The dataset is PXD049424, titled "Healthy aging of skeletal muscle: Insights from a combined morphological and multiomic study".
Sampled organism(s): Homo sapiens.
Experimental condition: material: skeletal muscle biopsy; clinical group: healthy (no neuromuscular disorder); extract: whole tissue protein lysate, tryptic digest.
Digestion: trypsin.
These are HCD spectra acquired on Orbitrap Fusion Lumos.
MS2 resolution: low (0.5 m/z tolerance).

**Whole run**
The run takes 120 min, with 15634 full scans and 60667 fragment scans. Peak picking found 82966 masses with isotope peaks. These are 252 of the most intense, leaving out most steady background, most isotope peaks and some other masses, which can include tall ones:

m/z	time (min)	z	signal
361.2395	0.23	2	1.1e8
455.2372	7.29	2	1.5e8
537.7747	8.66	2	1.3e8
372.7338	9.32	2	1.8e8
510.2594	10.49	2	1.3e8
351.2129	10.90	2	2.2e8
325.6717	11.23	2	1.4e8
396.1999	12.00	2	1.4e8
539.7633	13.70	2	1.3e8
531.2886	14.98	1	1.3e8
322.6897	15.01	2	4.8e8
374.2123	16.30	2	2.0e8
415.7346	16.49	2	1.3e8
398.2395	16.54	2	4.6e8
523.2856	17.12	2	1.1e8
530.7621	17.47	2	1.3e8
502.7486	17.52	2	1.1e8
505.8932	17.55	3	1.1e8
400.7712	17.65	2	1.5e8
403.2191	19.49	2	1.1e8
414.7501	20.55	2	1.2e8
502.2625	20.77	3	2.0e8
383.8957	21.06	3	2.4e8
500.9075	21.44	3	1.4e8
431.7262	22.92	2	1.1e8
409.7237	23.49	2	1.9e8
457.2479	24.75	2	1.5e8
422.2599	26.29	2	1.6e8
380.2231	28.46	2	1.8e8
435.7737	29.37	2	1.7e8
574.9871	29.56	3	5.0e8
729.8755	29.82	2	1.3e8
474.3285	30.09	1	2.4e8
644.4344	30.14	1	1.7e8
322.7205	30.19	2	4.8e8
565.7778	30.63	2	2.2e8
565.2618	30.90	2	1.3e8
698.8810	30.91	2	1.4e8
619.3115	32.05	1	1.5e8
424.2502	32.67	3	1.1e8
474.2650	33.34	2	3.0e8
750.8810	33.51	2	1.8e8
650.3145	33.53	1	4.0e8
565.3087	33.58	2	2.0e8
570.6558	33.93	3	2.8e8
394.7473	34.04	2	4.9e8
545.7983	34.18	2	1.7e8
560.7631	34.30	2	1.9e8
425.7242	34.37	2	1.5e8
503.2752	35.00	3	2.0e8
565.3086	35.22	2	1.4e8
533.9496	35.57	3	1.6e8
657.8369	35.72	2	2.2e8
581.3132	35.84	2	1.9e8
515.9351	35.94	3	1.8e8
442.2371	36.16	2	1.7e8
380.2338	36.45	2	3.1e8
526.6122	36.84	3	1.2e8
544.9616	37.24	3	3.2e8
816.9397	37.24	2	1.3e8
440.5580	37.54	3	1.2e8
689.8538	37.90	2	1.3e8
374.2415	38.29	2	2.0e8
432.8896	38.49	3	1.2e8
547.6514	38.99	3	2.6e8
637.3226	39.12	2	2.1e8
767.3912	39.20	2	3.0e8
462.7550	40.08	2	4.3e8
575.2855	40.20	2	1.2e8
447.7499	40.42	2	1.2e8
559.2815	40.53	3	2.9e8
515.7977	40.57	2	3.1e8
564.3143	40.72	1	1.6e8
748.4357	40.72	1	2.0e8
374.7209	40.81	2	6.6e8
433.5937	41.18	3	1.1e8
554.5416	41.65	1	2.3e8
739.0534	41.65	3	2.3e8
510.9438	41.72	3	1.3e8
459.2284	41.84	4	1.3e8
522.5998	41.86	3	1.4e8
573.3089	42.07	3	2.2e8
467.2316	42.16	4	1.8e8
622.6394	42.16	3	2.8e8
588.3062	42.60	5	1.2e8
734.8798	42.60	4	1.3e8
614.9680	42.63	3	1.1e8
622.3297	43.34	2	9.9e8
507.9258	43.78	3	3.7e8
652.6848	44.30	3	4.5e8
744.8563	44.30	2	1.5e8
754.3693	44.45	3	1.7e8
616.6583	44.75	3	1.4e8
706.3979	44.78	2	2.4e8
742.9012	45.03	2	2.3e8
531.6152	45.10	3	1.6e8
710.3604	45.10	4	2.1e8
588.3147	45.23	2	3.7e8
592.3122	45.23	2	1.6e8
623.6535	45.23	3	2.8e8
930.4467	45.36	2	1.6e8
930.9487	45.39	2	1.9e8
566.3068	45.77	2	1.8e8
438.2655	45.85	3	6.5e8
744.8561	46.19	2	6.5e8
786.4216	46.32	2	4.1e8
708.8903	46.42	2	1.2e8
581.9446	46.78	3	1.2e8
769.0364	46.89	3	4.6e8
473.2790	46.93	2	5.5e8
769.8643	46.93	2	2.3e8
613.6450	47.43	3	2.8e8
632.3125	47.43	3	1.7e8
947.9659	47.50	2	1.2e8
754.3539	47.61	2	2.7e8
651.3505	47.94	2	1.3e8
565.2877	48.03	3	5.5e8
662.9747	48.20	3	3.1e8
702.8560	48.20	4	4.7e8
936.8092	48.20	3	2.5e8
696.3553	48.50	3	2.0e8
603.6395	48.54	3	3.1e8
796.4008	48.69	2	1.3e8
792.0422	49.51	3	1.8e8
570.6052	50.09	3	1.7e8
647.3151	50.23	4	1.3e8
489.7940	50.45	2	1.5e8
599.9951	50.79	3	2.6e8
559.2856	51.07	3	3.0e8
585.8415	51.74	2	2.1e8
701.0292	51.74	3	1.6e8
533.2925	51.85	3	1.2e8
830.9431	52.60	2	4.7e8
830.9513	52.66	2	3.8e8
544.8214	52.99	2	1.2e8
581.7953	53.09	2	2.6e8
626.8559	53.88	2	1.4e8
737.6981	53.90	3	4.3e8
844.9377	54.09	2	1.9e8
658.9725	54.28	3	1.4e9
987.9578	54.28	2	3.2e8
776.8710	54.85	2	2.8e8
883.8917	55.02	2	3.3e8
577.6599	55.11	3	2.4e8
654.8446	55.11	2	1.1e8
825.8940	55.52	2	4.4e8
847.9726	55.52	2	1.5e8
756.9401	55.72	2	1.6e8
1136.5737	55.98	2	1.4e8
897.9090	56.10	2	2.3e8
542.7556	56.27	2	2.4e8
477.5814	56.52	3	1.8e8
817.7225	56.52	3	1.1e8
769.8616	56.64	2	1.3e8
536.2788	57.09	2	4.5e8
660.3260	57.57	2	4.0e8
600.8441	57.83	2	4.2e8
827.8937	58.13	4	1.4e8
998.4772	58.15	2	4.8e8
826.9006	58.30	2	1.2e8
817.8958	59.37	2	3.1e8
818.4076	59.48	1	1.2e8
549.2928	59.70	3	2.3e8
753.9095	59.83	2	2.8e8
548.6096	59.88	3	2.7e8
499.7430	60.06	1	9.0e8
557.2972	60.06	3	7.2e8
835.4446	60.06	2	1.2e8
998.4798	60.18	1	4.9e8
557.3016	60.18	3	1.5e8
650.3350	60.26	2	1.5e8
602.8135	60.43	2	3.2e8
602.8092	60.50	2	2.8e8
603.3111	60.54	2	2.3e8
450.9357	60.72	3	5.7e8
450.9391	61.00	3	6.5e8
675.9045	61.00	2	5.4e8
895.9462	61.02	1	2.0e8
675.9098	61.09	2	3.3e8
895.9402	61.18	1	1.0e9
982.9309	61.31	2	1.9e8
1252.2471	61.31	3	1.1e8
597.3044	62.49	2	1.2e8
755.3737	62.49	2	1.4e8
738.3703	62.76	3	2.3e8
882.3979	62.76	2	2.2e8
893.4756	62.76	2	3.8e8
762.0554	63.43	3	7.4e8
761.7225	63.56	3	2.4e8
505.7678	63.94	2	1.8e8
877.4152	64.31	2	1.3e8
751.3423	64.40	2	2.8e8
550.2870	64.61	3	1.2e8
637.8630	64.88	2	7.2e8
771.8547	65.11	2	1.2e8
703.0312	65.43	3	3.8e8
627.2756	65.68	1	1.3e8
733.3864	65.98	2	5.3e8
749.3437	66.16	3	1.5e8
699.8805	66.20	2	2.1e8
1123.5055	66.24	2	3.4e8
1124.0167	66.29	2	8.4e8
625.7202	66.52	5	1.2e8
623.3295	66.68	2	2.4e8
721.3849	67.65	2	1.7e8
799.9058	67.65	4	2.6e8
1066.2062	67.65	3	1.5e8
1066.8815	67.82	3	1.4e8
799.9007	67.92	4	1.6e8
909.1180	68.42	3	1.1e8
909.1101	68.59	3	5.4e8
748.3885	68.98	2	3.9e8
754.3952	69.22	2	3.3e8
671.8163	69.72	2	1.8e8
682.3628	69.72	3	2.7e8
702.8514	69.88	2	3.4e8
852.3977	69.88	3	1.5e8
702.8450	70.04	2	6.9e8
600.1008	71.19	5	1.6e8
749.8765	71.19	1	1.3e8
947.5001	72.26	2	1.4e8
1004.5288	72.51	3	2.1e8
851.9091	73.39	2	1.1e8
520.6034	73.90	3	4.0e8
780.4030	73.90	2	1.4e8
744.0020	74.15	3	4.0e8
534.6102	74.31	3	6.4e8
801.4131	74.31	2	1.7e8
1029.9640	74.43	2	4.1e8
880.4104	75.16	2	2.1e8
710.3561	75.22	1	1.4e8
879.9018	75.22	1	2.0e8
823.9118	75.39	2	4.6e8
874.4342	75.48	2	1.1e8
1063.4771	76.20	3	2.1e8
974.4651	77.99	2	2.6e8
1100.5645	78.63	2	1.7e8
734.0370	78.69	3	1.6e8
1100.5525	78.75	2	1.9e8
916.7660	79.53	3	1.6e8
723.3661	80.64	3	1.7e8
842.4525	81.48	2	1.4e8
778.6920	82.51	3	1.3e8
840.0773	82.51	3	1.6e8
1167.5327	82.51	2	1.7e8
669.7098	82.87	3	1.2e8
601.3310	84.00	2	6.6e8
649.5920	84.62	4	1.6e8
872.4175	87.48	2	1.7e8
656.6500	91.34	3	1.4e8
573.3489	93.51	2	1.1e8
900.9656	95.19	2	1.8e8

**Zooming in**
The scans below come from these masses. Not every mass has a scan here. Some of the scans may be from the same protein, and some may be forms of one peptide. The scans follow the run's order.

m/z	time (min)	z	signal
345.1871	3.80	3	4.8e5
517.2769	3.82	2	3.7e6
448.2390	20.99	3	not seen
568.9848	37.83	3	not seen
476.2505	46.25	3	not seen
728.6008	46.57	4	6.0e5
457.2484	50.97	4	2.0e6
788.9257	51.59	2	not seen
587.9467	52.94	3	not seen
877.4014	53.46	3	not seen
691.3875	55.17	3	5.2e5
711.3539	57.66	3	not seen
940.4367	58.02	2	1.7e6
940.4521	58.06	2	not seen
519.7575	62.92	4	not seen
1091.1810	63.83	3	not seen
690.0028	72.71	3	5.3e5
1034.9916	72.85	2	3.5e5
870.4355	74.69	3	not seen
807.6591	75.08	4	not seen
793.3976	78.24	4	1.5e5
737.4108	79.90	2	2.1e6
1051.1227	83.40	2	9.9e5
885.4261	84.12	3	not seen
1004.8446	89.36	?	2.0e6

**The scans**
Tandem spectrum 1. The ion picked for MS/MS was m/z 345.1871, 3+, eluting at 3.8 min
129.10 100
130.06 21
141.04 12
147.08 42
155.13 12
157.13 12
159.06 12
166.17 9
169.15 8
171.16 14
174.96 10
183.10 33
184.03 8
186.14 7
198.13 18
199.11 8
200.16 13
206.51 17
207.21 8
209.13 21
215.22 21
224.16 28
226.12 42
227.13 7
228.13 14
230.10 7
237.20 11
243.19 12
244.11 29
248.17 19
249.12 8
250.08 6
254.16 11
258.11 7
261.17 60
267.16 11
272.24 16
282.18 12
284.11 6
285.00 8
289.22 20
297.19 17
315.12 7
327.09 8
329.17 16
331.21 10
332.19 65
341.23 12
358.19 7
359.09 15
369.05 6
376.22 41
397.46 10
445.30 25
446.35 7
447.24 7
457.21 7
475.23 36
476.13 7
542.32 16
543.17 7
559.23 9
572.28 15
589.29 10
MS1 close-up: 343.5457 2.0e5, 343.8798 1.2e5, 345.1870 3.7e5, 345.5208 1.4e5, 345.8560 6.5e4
What each peak is: 147.08: y(1) +K; 261.17: y(2) +N; 332.19: y(3) +A; 445.30: y(4) +L; 289.22: b(2) +KC(cam); 376.22: b(3) +S; 475.23: b(4) +V; 589.29: b(5) +N; 129.10: y(1)-H2O; 243.19: y(2)-H2O; 244.11: y(2)-NH3; 358.19: b(3)-H2O; 457.21: b(4)-H2O; 446.35: y(4) iso1; 476.13: b(4) iso1
Ranking:
1. KC(cam)SVNLANK (0.99)

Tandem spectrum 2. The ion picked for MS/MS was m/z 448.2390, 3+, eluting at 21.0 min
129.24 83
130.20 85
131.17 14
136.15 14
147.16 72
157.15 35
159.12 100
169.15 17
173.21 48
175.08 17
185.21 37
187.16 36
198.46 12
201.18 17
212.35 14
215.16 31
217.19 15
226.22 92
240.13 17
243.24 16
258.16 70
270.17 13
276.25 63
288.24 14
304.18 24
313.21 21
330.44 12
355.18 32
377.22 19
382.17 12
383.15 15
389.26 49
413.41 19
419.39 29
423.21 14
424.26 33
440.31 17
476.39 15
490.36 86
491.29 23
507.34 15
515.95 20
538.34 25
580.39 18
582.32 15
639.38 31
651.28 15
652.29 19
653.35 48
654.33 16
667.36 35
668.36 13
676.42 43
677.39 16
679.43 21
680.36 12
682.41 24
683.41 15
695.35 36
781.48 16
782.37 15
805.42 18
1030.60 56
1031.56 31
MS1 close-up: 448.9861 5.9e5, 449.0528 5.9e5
What each peak is: 147.16: y(1) +K; 276.25: y(2) +E; 389.26: y(3) +L; 490.36: y(4) +T; 676.42: y(5) +W; 805.42: y(6) +E; 1030.60: y(8) +PQ; 515.95: y(8)++; 185.21: b(2) +SP; 313.21: b(3) +K; 538.34: b(5) +PQ; 667.36: b(6) +E; 129.24: y(1)-H2O; 157.15: a(2); 159.12: imm W; 491.29: y(4) iso1; 668.36: b(6) iso1; 677.39: y(5) iso1; 1031.56: y(8) iso1
Ranking:
1. SPKPQEWTLEK (0.99)

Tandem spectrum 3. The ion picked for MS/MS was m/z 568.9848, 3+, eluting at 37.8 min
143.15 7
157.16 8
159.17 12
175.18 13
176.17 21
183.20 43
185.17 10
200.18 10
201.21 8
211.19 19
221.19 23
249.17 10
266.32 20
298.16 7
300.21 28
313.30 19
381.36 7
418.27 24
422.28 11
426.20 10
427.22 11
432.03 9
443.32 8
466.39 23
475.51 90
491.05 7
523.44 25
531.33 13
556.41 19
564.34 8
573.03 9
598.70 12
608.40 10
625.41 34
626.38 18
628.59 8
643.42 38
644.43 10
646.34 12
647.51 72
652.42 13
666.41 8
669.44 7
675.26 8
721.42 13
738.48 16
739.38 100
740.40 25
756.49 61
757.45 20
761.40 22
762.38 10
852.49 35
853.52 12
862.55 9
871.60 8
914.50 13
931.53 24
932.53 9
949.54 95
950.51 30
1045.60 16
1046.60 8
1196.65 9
What each peak is: 422.28: y(4); 652.42: y(6) +ET; 739.38: y(7) +S; 852.49: y(8) +L; 949.54: y(9) +P; 475.51: y(9)++; 443.32: b(4); 556.41: b(5) +L; 643.42: b(6) +S; 756.49: b(7) +I; 721.42: y(7)-H2O; 931.53: y(9)-H2O; 466.39: y(9)-H2O++; 1045.60: y(10)-NH3; 625.41: b(6)-H2O; 523.44: y(5) or y(10)-NH3++; 738.48: y(14)++ or b(7)-H2O; 644.43: b(6) iso1; 740.40: y(7) iso1; 757.45: b(7) iso1; 932.53: y(9)-H2O iso1; 950.51: y(9) iso1; 1046.60: y(10)-NH3 iso1
Ranking:
1. KTVNLSIPLSETSSTK (0.99)

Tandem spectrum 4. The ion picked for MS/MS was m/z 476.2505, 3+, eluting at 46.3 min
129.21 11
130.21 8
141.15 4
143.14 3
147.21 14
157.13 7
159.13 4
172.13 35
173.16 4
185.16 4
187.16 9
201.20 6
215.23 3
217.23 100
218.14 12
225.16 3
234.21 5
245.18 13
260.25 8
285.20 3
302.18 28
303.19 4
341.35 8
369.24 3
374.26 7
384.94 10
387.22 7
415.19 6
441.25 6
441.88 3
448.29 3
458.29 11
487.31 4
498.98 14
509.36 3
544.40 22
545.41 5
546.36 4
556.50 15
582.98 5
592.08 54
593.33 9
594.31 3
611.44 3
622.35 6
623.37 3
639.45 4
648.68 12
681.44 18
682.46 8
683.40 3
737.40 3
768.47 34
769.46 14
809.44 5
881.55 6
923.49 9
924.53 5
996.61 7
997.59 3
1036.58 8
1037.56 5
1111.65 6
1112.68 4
What each peak is: 147.21: y(1) +K; 260.25: y(2) +L; 374.26: y(3) +N; 487.31: y(4) +L; 544.40: y(5) +G; 681.44: y(6) +H; 341.35: y(6)++; 768.47: y(7) +S; 384.94: y(7)++; 881.55: y(8) +I; 441.25: y(8)++; 996.61: y(9) +D; 498.98: y(9)++; 1111.65: y(10) +D; 556.50: y(10)++; 592.08: y(11)++ +A; 648.68: y(12)++ +I; 245.18: b(2) +MI; 129.21: y(1)-H2O; 217.23: a(2); 545.41: y(5) iso1; 682.46: y(6) iso1; 769.46: y(7) iso1; 997.59: y(9) iso1; 1112.68: y(10) iso1
Ranking:
1. MIADDISHGLNLK (0.99)

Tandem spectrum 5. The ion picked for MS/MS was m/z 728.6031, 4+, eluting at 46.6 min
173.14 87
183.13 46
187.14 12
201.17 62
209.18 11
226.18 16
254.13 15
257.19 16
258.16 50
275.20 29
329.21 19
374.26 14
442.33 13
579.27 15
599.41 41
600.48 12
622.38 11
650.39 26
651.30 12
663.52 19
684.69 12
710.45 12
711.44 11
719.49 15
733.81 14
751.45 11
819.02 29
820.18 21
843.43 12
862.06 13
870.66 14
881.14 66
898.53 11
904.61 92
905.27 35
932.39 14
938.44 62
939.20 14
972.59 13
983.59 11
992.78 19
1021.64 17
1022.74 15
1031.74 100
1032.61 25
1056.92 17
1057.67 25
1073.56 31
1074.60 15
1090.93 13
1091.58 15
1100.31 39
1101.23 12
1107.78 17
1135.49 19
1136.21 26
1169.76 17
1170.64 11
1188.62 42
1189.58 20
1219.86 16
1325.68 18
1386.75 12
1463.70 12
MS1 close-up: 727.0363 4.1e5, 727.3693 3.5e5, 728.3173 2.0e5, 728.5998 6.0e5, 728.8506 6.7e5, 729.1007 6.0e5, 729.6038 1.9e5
What each peak is: 275.20: y(2) +QK; 374.26: y(3) +V; 599.41: y(5) +PQ; 843.43: y(7) +DE; 972.59: y(8) +E; 1073.56: y(9) +T; 1188.62: y(10) +D; 1325.68: y(11) +H; 663.52: y(11)++; 1031.74: y(17)++; 1100.31: y(18)++ +H; 733.81: y(18)+++; 1135.49: y(19)++ +A; 881.14: y(23)+++; 904.61: y(24)+++ +A; 938.44: y(25)+++ +T; 201.17: b(2) +VT; 329.21: b(4) +AG; 1386.75: b(13); 257.19: y(2)-H2O; 258.16: y(2)-NH3; 710.45: y(6)-H2O; 183.13: b(2)-H2O; 254.13: b(3)-H2O; 173.14: a(2); 819.02: y(14)-H2O++ or y(21)+++; 600.48: y(5) iso1; 1074.60: y(9) iso1; 1189.58: y(10) iso1
Ranking:
1. VTAGEALAHPYFESLHDTEDEPQVQK (0.99)

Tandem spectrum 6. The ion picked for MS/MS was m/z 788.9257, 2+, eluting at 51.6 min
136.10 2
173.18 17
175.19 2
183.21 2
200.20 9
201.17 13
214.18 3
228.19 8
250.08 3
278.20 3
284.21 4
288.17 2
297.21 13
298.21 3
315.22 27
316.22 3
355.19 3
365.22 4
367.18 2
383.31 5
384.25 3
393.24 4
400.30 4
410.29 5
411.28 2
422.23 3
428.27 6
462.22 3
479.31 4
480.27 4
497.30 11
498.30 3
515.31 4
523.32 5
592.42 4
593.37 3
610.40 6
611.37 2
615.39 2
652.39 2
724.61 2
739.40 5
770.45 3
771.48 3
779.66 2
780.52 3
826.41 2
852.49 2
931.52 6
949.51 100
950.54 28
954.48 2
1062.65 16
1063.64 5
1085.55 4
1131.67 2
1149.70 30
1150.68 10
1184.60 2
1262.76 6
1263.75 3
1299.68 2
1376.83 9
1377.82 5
Against scan 3, this peptide measures about 128.10 Da lighter. The peaks in common include that scan's y(4), y(6), y(7), y(8) and y(9). Shifted by that mass: scan 3's b(4) to 315.22 (b(3) here), b(5) to 428.27 (b(4) here), b(6) to 515.31 (b(5) here).
What each peak is: 422.23: y(4); 523.32: y(5) +T; 652.39: y(6) +E; 739.40: y(7) +S; 852.49: y(8) +L; 949.51: y(9) +P; 1062.65: y(10) +I; 1149.70: y(11) +S; 1262.76: y(12) +L; 1376.83: y(13) +N; 201.17: b(2) +TV; 315.22: b(3) +N; 428.27: b(4) +L; 515.31: b(5) +S; 931.52: y(9)-H2O; 1131.67: y(11)-H2O; 183.21: b(2)-H2O; 297.21: b(3)-H2O; 410.29: b(4)-H2O; 497.30: b(5)-H2O; 610.40: b(6)-H2O; 173.18: a(2); 400.30: a(4); 950.54: y(9) iso1; 1063.64: y(10) iso1; 1150.68: y(11) iso1; 1263.75: y(12) iso1; 1377.82: y(13) iso1
Ranking:
1. TVNLSIPLSETSSTK (0.99)

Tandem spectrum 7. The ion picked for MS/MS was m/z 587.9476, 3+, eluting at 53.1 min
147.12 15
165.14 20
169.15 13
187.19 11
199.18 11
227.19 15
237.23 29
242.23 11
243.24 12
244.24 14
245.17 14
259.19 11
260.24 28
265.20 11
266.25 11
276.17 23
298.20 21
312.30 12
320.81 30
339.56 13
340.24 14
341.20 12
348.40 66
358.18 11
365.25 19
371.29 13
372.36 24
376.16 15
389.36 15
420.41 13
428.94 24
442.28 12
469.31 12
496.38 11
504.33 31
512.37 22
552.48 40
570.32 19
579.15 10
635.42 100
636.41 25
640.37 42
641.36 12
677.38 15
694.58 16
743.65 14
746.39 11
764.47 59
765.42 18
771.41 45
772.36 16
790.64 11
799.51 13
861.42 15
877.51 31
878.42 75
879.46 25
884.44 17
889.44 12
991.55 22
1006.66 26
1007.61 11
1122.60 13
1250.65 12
What each peak is: 147.12: y(1) +K; 260.24: y(2) +L; 389.36: y(3) +E; 504.33: y(4) +D; 635.42: y(5) +M; 764.47: y(6) +E; 878.42: y(7) +N; 991.55: y(8) +L; 1122.60: y(9) +M; 1250.65: y(10) +Q; 694.58: y(11)++ +H; 276.17: b(2) +FQ; 512.37: b(4) +VH; 640.37: b(5) +Q; 320.81: b(5)++; 771.41: b(6) +M; 884.44: b(7) +L; 242.23: y(2)-H2O; 243.24: y(2)-NH3; 371.29: y(3)-H2O; 746.39: y(6)-H2O; 861.42: y(7)-NH3; 259.19: b(2)-NH3; 358.18: b(3)-NH3; 496.38: y(8)++ or y(12)+++; 636.41: y(5) iso1; 641.36: b(5) iso1; 765.42: y(6) iso1; 772.36: b(6) iso1; 879.46: y(7) iso1
Ranking:
1. FQVHQMLNEMDELK (0.99)

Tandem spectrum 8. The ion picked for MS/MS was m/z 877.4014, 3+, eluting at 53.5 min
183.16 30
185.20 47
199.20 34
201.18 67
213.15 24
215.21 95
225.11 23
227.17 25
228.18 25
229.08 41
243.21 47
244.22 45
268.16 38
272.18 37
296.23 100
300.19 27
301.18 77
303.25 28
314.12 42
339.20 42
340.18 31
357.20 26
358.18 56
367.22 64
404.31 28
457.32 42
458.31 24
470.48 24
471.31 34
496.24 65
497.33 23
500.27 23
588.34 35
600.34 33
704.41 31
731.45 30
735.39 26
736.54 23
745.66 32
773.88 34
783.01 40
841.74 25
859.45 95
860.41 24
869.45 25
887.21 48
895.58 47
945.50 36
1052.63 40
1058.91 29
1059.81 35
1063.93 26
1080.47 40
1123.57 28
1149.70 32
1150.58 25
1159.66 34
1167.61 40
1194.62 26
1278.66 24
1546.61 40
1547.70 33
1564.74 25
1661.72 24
What each peak is: none
Ranking: unidentified

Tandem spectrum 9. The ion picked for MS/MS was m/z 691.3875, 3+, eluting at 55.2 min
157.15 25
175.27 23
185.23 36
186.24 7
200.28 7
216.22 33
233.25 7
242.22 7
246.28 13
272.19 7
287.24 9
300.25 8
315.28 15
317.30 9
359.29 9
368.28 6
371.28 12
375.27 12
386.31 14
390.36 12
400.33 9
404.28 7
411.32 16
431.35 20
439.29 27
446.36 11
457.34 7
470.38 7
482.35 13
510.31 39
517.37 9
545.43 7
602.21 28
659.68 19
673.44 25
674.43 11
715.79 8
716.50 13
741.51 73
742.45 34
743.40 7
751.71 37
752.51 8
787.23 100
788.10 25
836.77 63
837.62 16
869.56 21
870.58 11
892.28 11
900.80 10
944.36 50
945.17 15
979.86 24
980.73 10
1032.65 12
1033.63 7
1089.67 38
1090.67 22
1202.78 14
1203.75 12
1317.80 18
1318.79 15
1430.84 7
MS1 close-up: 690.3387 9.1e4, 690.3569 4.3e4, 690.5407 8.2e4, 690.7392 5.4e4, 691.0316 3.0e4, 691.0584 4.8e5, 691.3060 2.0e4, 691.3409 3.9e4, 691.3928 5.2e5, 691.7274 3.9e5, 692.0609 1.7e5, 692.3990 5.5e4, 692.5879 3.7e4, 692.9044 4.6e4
What each peak is: 175.27: y(1) +R; 359.29: y(3) +AI; 741.51: y(7); 371.28: y(7)++; 869.56: y(8) +K; 1032.65: y(9) +Y; 1089.67: y(10) +G; 545.43: y(10)++; 1202.78: y(11) +L; 1317.80: y(12) +D; 659.68: y(12)++; 1430.84: y(13) +L; 715.79: y(13)++; 751.71: y(14)++ +A; 787.23: y(15)++ +A; 836.77: y(16)++ +V; 944.36: y(18)++ +SQ(deam); 185.23: b(2) +IA; 272.19: b(3) +S; 470.38: y(4)-H2O; 482.35: b(5)-H2O; 157.15: y(1)-H2O or a(2); 602.21: y(11)++ or b(12)++; 742.45: y(7) iso1; 1033.63: y(9) iso1; 1090.67: y(10) iso1; 1318.79: y(12) iso1
Ranking:
1. IASQ(deam)VAALDLGYKPGVEAIR (0.75)
2. IASQVAALDLGYKPGVEAIR via the M+1 peak (0.05)

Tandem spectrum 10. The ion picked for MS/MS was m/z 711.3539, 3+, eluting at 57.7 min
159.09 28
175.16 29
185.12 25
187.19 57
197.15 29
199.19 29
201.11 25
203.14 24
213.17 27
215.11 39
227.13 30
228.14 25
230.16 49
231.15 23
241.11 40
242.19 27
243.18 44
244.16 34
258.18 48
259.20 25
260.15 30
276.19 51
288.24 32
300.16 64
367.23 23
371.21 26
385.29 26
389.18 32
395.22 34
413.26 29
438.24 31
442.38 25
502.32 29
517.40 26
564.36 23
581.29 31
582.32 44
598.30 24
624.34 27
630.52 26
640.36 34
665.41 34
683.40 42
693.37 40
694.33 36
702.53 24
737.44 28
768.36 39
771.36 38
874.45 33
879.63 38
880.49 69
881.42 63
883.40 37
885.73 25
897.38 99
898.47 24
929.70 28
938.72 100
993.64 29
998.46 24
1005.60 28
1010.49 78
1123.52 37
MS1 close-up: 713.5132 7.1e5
Relative to scan 7, this peptide measures about 370.22 Da heavier. The peaks in common include scan 7's b(2), b(5), b(6), y(2) and y(3). Shifted by that mass, divided by the ion's charge: that scan's y(1) to 517.40 (y(4) here), y(4) to 874.45 (y(7) here), y(5) to 1005.60 (y(8) here), y(11)++ to 879.63 (y(14)++ here).
What each peak is: 260.15: y(2) +LK; 389.18: y(3) +E; 517.40: y(4) +K; 630.52: y(5) +L; 874.45: y(7) +DE; 1005.60: y(8) +M; 879.63: y(14)++; 276.19: b(2) +FQ; 640.36: b(5) +VHQ; 771.36: b(6) +M; 998.46: b(8) +LN; 564.36: b(9)++ +E; 582.32: b(14)+++; 371.21: y(3)-H2O
Ranking:
1. FQVHQMLNEMDELKELK (0.99)

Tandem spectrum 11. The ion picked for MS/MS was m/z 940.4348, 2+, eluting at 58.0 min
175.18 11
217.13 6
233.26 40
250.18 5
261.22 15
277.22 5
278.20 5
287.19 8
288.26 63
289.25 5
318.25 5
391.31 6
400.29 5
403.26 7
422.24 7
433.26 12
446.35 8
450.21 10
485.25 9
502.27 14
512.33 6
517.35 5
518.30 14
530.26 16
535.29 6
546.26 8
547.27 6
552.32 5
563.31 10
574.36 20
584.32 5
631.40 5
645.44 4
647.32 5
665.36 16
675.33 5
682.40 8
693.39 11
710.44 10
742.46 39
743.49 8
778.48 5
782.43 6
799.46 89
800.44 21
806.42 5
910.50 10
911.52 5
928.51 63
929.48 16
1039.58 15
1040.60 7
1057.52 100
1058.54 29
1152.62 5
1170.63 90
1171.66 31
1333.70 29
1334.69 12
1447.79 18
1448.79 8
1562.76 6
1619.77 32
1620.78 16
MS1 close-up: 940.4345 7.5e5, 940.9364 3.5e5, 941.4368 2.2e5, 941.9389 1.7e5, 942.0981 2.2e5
What each peak is: 175.18: y(1) +R; 288.26: y(2) +I; 403.26: y(3) +D; 517.35: y(4) +N; 574.36: y(5) +G; 645.44: y(6) +A; 742.46: y(7) +P; 799.46: y(8) +G; 400.29: y(8)++; 928.51: y(9) +E; 1057.52: y(10) +E; 1170.63: y(11) +L; 1333.70: y(12) +Y; 1447.79: y(13) +N; 1562.76: y(14) +D; 1619.77: y(15) +G; 261.22: b(2) +FL; 318.25: b(3) +G; 433.26: b(4) +D; 547.27: b(5) +N; 710.44: b(6) +Y; 782.43: y(8)-NH3; 391.31: y(8)-H2O++; 910.50: y(9)-H2O; 1039.58: y(10)-H2O; 1152.62: y(11)-H2O; 530.26: b(5)-NH3; 693.39: b(6)-NH3; 806.42: b(7)-NH3; 233.26: a(2); 682.40: a(6); 743.49: y(7) iso1; 800.44: y(8) iso1; 929.48: y(9) iso1; 1058.54: y(10) iso1; 1171.66: y(11) iso1; 1334.69: y(12) iso1; 1448.79: y(13) iso1; 1620.78: y(15) iso1
Ranking:
1. FLGDNYLEEGPAGNDIR (0.90)

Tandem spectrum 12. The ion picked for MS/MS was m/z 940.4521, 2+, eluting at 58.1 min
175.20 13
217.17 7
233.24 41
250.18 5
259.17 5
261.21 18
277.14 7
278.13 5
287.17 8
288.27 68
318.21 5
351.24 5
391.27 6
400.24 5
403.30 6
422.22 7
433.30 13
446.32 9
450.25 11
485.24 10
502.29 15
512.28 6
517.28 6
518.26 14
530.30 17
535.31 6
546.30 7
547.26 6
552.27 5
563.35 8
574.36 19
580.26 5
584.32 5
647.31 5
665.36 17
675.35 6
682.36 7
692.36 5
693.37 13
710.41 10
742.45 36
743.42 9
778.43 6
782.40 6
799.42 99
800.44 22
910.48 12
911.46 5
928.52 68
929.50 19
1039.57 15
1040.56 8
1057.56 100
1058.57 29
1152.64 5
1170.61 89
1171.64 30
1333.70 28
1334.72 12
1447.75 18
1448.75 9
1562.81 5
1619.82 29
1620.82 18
Same precursor as scan 11 and at about the same time. Recurring here: scan 11's y(8)++, y(9), y(10), y(11), y(12), y(13), y(14) and y(15).
What each peak is: 175.20: y(1) +R; 288.27: y(2) +I; 403.30: y(3) +D; 517.28: y(4) +N; 574.36: y(5) +G; 742.45: y(7) +PA; 799.42: y(8) +G; 400.24: y(8)++; 928.52: y(9) +E; 1057.56: y(10) +E; 1170.61: y(11) +L; 1333.70: y(12) +Y; 1447.75: y(13) +N; 1562.81: y(14) +D; 1619.82: y(15) +G; 261.21: b(2) +FL; 318.21: b(3) +G; 433.30: b(4) +D; 710.41: b(6) +NY; 782.40: y(8)-NH3; 391.27: y(8)-H2O++; 910.48: y(9)-H2O; 1039.57: y(10)-H2O; 1152.64: y(11)-H2O; 530.30: b(5)-NH3; 692.36: b(6)-H2O; 693.37: b(6)-NH3; 233.24: a(2); 682.36: a(6); 743.42: y(7) iso1; 800.44: y(8) iso1; 929.50: y(9) iso1; 1058.57: y(10) iso1; 1171.64: y(11) iso1; 1334.72: y(12) iso1; 1448.75: y(13) iso1; 1620.82: y(15) iso1
Ranking:
1. FLGDNYLEEGPAGNDIR (0.90)

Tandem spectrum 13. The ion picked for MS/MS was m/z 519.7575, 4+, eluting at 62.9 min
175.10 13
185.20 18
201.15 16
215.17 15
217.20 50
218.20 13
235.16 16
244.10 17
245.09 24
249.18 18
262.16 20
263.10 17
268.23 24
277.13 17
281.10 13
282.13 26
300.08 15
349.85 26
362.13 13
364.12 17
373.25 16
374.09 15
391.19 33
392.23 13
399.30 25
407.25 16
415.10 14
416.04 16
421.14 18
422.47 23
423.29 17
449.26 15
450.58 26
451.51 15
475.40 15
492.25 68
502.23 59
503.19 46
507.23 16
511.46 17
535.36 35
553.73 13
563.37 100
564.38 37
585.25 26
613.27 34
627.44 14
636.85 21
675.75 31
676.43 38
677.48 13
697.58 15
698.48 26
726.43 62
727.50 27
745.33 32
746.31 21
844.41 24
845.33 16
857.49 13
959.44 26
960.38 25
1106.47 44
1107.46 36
What each peak is: 262.16: y(2) +DK; 399.30: y(3) +H; 585.25: y(4) +W; 745.33: y(5) +C(cam); 373.25: y(5)++; 844.41: y(6) +V; 959.44: y(7) +D; 1106.47: y(8) +F; 553.73: y(8)++; 627.44: y(9)++ +F; 675.75: y(10)++ +P; 563.37: b(5); 726.43: b(6) +Y; 244.10: y(2)-H2O; 245.09: y(2)-NH3; 535.36: a(5); 698.48: a(6); 564.38: b(5) iso1; 727.50: b(6) iso1; 845.33: y(6) iso1; 1107.46: y(8) iso1
Ranking:
1. LPRPVYPFFDVC(cam)WHDK (0.99)

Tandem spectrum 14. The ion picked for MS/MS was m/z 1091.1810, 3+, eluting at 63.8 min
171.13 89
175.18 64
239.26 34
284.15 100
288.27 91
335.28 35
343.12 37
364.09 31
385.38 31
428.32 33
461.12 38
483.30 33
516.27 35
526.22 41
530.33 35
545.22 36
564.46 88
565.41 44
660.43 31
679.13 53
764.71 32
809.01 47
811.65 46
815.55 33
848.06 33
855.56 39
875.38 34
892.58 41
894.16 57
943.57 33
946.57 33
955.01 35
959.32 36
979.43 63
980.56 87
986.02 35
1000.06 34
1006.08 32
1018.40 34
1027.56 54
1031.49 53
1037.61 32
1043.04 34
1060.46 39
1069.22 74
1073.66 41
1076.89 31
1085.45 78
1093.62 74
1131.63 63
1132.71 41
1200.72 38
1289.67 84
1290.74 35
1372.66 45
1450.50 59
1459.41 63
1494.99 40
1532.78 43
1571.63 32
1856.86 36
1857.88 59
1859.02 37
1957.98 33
What each peak is: 175.18: y(1) +R; 288.27: y(2) +I; 815.55: y(7); 1031.49: y(9) +SE; 1532.78: y(15); 1857.88: y(18) +PDI; 1459.41: y(27)++; 1494.99: y(28)++ +A; 171.13: b(2) +AV; 284.15: b(3) +L; 1085.45: prec-H2O+++; 1859.02: y(18) iso1
Ranking:
1. AVLASMDNENMHTPDIGGQGTTSEAIQ(deam)DVIR (0.75)

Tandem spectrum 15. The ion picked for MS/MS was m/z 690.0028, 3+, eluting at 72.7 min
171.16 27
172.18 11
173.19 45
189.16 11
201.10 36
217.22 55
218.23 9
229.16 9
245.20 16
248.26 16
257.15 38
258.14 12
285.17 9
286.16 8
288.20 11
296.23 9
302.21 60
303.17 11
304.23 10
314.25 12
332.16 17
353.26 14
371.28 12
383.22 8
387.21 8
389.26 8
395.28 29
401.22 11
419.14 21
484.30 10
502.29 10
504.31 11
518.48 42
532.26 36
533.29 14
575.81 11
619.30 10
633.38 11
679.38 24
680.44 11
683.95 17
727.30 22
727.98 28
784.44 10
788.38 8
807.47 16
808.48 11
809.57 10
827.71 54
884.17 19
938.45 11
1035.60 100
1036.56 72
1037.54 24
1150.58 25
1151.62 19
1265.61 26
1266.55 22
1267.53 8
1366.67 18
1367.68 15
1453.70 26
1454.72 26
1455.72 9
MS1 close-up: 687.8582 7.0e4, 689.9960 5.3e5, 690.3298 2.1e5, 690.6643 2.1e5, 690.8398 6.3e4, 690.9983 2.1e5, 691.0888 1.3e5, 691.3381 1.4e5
What each peak is: 248.26: y(2) +TK; 395.28: y(3) +F; 532.26: y(4) +H; 679.38: y(5) +F; 807.47: y(6) +Q; 938.45: y(7) +M; 1035.60: y(8) +P; 518.48: y(8)++; 1150.58: y(9) +D; 575.81: y(9)++; 1265.61: y(10) +D; 1366.67: y(11) +T; 683.95: y(11)++; 1453.70: y(12) +S; 727.30: y(12)++; 827.71: y(14)++ +SL; 884.17: y(15)++ +I; 171.16: b(2) +GL; 302.21: b(3) +M; 502.29: b(5) +IS; 484.30: b(5)-H2O; 387.21: a(4); 633.38: y(10)++ or y(16)+++; 533.29: y(4) iso1; 680.44: y(5) iso1; 808.48: y(6) iso1; 1036.56: y(8) iso1; 1151.62: y(9) iso1; 1266.55: y(10) iso1; 1367.68: y(11) iso1; 1454.72: y(12) iso1
Ranking:
1. GLMISLSTDDPMQFHFTK (0.99)

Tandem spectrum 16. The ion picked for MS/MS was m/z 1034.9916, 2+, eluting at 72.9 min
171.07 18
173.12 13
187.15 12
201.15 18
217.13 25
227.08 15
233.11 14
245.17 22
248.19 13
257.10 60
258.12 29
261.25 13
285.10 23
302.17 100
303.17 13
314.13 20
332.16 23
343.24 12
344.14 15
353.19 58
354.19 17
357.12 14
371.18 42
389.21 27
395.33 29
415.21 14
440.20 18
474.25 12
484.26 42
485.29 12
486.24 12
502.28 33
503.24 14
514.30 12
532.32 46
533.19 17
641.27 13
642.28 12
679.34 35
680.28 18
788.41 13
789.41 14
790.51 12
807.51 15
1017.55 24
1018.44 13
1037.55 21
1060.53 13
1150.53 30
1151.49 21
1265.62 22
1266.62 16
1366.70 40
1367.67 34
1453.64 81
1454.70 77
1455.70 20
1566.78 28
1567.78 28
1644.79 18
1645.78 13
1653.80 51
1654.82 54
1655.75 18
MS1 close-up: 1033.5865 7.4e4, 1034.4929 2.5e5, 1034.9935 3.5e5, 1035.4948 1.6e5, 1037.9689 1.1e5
What each peak is: 248.19: y(2) +TK; 395.33: y(3) +F; 532.32: y(4) +H; 679.34: y(5) +F; 807.51: y(6) +Q; 1150.53: y(9) +DPM; 1265.62: y(10) +D; 1366.70: y(11) +T; 1453.64: y(12) +S; 1566.78: y(13) +L; 1653.80: y(14) +S; 171.07: b(2) +GL; 302.17: b(3) +M; 415.21: b(4) +I; 502.28: b(5) +S; 514.30: y(4)-H2O; 789.41: y(6)-H2O; 1017.55: y(8)-H2O; 484.26: b(5)-H2O; 474.25: a(5); 485.29: b(5)-H2O iso1; 503.24: b(5) iso1; 533.19: y(4) iso1; 680.28: y(5) iso1; 1018.44: y(8)-H2O iso1; 1151.49: y(9) iso1; 1266.62: y(10) iso1; 1367.67: y(11) iso1; 1454.70: y(12) iso1; 1567.78: y(13) iso1; 1654.82: y(14) iso1
Ranking:
1. GLMISLSTDDPMQFHFTK via the M+1 peak (0.70)

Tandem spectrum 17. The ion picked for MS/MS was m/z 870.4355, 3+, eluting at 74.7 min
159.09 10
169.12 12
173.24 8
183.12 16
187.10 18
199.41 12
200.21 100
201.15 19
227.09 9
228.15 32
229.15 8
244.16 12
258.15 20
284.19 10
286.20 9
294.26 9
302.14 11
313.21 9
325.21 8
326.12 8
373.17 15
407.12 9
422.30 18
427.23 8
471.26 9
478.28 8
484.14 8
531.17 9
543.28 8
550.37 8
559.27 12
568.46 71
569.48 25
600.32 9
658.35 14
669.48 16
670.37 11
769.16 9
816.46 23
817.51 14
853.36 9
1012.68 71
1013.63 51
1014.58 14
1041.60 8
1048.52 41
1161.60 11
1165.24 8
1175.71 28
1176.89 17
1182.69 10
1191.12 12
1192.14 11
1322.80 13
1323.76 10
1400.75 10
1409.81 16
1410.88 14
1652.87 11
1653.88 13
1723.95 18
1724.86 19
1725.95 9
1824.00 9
What each peak is: 471.26: y(4); 568.46: y(5) +P; 669.48: y(6) +T; 816.46: y(7) +F; 1012.68: y(9) +PV; 1175.71: y(10) +Y; 1322.80: y(11) +F; 1409.81: y(12) +S; 1653.88: y(14) +N(deam)E; 1824.00: y(16) +VA; 228.15: b(2) +NI; 600.32: b(6); 258.15: y(2)-NH3; 550.37: y(5)-H2O; 1182.69: y(21)-H2O++; 325.21: b(3)-H2O; 200.21: a(2); 159.09: imm W; 569.48: y(5) iso1; 817.51: y(7) iso1; 1013.63: y(9) iso1; 1176.89: y(10) iso1; 1323.76: y(11) iso1; 1410.88: y(12) iso1
Ranking:
1. NIDGEAWVAN(deam)ESFYPVFTPPVKK (0.75)
2. NIDGEAWVANESFYPVFTPPVKK via the M+1 peak (0.10)
A deamidated peptide is hard to tell from a heavier isotope of the unmodified one.

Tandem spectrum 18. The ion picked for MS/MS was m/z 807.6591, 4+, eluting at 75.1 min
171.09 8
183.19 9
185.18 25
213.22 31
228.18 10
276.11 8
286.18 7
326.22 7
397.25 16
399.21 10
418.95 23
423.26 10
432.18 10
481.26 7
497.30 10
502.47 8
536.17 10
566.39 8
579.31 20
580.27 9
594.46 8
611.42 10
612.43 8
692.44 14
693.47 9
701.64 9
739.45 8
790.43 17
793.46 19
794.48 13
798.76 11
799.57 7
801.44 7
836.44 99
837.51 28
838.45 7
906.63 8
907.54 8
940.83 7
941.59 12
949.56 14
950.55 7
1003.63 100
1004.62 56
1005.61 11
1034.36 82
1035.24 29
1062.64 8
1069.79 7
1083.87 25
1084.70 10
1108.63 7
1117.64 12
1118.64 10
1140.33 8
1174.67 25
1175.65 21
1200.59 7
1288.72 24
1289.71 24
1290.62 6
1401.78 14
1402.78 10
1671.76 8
What each peak is: 611.42: y(5); 739.45: y(7) +GA; 836.44: y(8) +P; 418.95: y(8)++; 949.56: y(9) +L; 1062.64: y(10) +I; 423.26: b(3) +DC(cam)F; 536.17: b(4) +I; 940.83: b(17)++; 1034.36: b(19)++ +AD; 1083.87: b(20)++ +V; 1140.33: b(21)++ +I; 837.51: y(8) iso1
Ranking:
1. DC(cam)FIIYQGHHGDVGAPIADVILPGAAYTEK (0.90)

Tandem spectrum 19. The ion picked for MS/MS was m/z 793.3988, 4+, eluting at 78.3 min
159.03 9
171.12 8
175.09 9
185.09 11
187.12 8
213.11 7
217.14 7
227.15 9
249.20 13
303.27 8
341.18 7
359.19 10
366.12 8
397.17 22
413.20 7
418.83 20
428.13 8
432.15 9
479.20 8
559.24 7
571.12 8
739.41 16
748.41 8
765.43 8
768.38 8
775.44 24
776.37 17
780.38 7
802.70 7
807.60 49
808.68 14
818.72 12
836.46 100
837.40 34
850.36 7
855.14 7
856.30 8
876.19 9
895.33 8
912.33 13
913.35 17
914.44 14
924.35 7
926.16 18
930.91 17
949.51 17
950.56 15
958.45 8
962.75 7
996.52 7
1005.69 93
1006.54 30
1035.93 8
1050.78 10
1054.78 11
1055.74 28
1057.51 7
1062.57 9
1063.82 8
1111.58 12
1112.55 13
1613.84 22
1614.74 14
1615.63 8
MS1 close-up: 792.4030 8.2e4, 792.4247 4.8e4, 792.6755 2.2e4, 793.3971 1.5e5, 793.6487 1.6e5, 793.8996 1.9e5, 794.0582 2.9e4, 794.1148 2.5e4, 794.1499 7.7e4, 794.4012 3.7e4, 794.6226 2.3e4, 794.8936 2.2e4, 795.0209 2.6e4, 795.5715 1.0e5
Compared with scan 18, the neutral mass is about 57.04 Da lighter. The peaks in common include scan 18's y(7), y(8), y(8)++, y(9) and y(10). Moved by the same mass, divided by the ion's charge: scan 18's b(3) to 366.12, b(4) to 479.20, b(19)++ to 1005.69, b(21)++ to 1111.58.
What each peak is: 739.41: y(7); 836.46: y(8) +P; 418.83: y(8)++; 949.51: y(9) +L; 1062.57: y(10) +I; 366.12: b(3) +DCF; 479.20: b(4) +I; 1613.84: b(15); 807.60: b(15)++; 856.30: b(16)++ +P; 571.12: b(16)+++; 1005.69: b(19)++ +IAD; 1111.58: b(21)++ +VI; 359.19: y(3)-H2O; 996.52: b(19)-H2O++; 912.33: b(17)++ or a(8); 837.40: y(8) iso1; 1614.74: b(15) iso1
Ranking:
1. DCFIIYQGHHGDVGAPIADVILPGAAYTEK (0.90)

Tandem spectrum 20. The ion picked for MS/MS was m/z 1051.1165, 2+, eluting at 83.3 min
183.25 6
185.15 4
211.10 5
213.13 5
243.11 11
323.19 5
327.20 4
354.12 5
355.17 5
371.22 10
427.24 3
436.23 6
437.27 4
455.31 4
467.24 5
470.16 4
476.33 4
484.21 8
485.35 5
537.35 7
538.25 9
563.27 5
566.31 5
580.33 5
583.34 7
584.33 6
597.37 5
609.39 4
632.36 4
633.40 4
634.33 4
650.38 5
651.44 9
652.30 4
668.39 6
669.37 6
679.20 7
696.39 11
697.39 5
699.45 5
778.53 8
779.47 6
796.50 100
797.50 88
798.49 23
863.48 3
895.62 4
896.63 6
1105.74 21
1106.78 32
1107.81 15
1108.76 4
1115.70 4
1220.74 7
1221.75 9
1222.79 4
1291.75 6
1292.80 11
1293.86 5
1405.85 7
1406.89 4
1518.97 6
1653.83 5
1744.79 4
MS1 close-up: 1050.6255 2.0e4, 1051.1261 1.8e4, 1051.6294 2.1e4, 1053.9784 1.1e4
What each peak is: none
Ranking: no reliable match

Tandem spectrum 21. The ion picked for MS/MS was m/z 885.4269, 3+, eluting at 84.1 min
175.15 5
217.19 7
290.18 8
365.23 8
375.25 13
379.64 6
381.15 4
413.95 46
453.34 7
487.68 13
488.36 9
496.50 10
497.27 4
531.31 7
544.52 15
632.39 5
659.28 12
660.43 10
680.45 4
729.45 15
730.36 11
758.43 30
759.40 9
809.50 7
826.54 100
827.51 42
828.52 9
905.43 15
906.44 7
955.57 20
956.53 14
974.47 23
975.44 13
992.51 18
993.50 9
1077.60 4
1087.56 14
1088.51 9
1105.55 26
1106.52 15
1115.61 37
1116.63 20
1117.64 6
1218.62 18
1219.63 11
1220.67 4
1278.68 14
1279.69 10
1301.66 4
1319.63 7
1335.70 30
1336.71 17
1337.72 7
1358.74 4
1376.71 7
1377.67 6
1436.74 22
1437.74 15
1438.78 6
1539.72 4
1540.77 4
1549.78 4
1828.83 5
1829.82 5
What each peak is: 175.15: y(1) +R; 375.25: y(3) +SL; 531.31: y(5) +GV; 632.39: y(6) +T; 729.45: y(7) +P; 365.23: y(7)++; 826.54: y(8) +P; 413.95: y(8)++; 955.57: y(9) +E; 1115.61: y(10) +C(cam); 1278.68: y(11) +Y; 1335.70: y(12) +G; 1436.74: y(13) +T; 1549.78: y(14) +L; 381.15: b(4); 659.28: b(6) +DY; 758.43: b(7) +V; 379.64: b(7)++; 905.43: b(8) +F; 453.34: b(8)++; 992.51: b(9) +S; 1105.55: b(10) +L; 1218.62: b(11) +L; 1319.63: b(12) +T; 1376.71: b(13) +G; 1539.72: b(14) +Y; 1828.83: b(16) +C(cam)E; 809.50: y(8)-NH3; 974.47: b(9)-H2O; 1087.56: b(10)-H2O; 1301.66: b(12)-H2O; 1358.74: b(13)-H2O; 1077.60: a(10); 759.40: b(7) iso1; 827.51: y(8) iso1; 906.44: b(8) iso1; 956.53: y(9) iso1; 975.44: b(9)-H2O iso1; 993.50: b(9) iso1; 1088.51: b(10)-H2O iso1; 1106.52: b(10) iso1; 1116.63: y(10) iso1; 1219.63: b(11) iso1; 1279.69: y(11) iso1; 1336.71: y(12) iso1; 1377.67: b(13) iso1; 1437.74: y(13) iso1; 1540.77: b(14) iso1; 1829.82: b(16) iso1
Ranking:
1. HGGEDYVFSLLTGYC(cam)EPPTGVSLR (0.99)

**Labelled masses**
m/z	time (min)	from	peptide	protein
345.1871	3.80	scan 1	KC(cam)SVNLANK	FHL1 (or a close relative)
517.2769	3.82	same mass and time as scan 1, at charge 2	KC(cam)SVNLANK	FHL1 (or a close relative)
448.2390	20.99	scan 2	SPKPQEWTLEK	AMPD1
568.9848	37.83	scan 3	KTVNLSIPLSETSSTK	AMPD1
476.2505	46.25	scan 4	MIADDISHGLNLK	AMPD1
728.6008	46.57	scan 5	VTAGEALAHPYFESLHDTEDEPQVQK	MAPK12
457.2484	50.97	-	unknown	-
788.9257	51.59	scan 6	TVNLSIPLSETSSTK	AMPD1
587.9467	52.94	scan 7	FQVHQMLNEMDELK	AMPD1
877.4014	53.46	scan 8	unknown	-
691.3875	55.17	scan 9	IASQ(deam)VAALDLGYKPGVEAIR (uncertain)	NDUFS1, if the peptide is right
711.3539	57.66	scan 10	FQVHQMLNEMDELKELK	AMPD1
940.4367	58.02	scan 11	FLGDNYLEEGPAGNDIR	AMPD1
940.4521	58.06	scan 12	FLGDNYLEEGPAGNDIR	AMPD1
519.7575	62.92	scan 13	LPRPVYPFFDVC(cam)WHDK	TRIM72
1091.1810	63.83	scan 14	AVLASMDNENMHTPDIGGQGTTSEAIQ(deam)DVIR (uncertain)	IDH3G, if the peptide is right
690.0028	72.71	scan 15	GLMISLSTDDPMQFHFTK	AMPD1
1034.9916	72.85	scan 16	GLMISLSTDDPMQFHFTK via the M+1 peak (uncertain)	AMPD1, if the peptide is right
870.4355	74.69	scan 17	NIDGEAWVAN(deam)ESFYPVFTPPVKK (uncertain)	AMPD1
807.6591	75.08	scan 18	DC(cam)FIIYQGHHGDVGAPIADVILPGAAYTEK	NDUFS1
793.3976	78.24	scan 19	DCFIIYQGHHGDVGAPIADVILPGAAYTEK	NDUFS1
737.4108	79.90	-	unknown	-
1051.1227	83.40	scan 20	unknown	-
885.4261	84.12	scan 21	HGGEDYVFSLLTGYC(cam)EPPTGVSLR	CYC1
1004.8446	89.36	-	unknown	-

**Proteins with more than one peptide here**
- Scans 2, 3, 4, 6, 7, 10, 11, 12, 15 and 17: 9 peptides of AMP deaminase 1 (AMPD1, P23109). These scans cover residues 80-95, 168-190, 271-287, 527-537, 587-599, 641-658 and 700-716 of its 747 residues. Scan 16 may belong here too.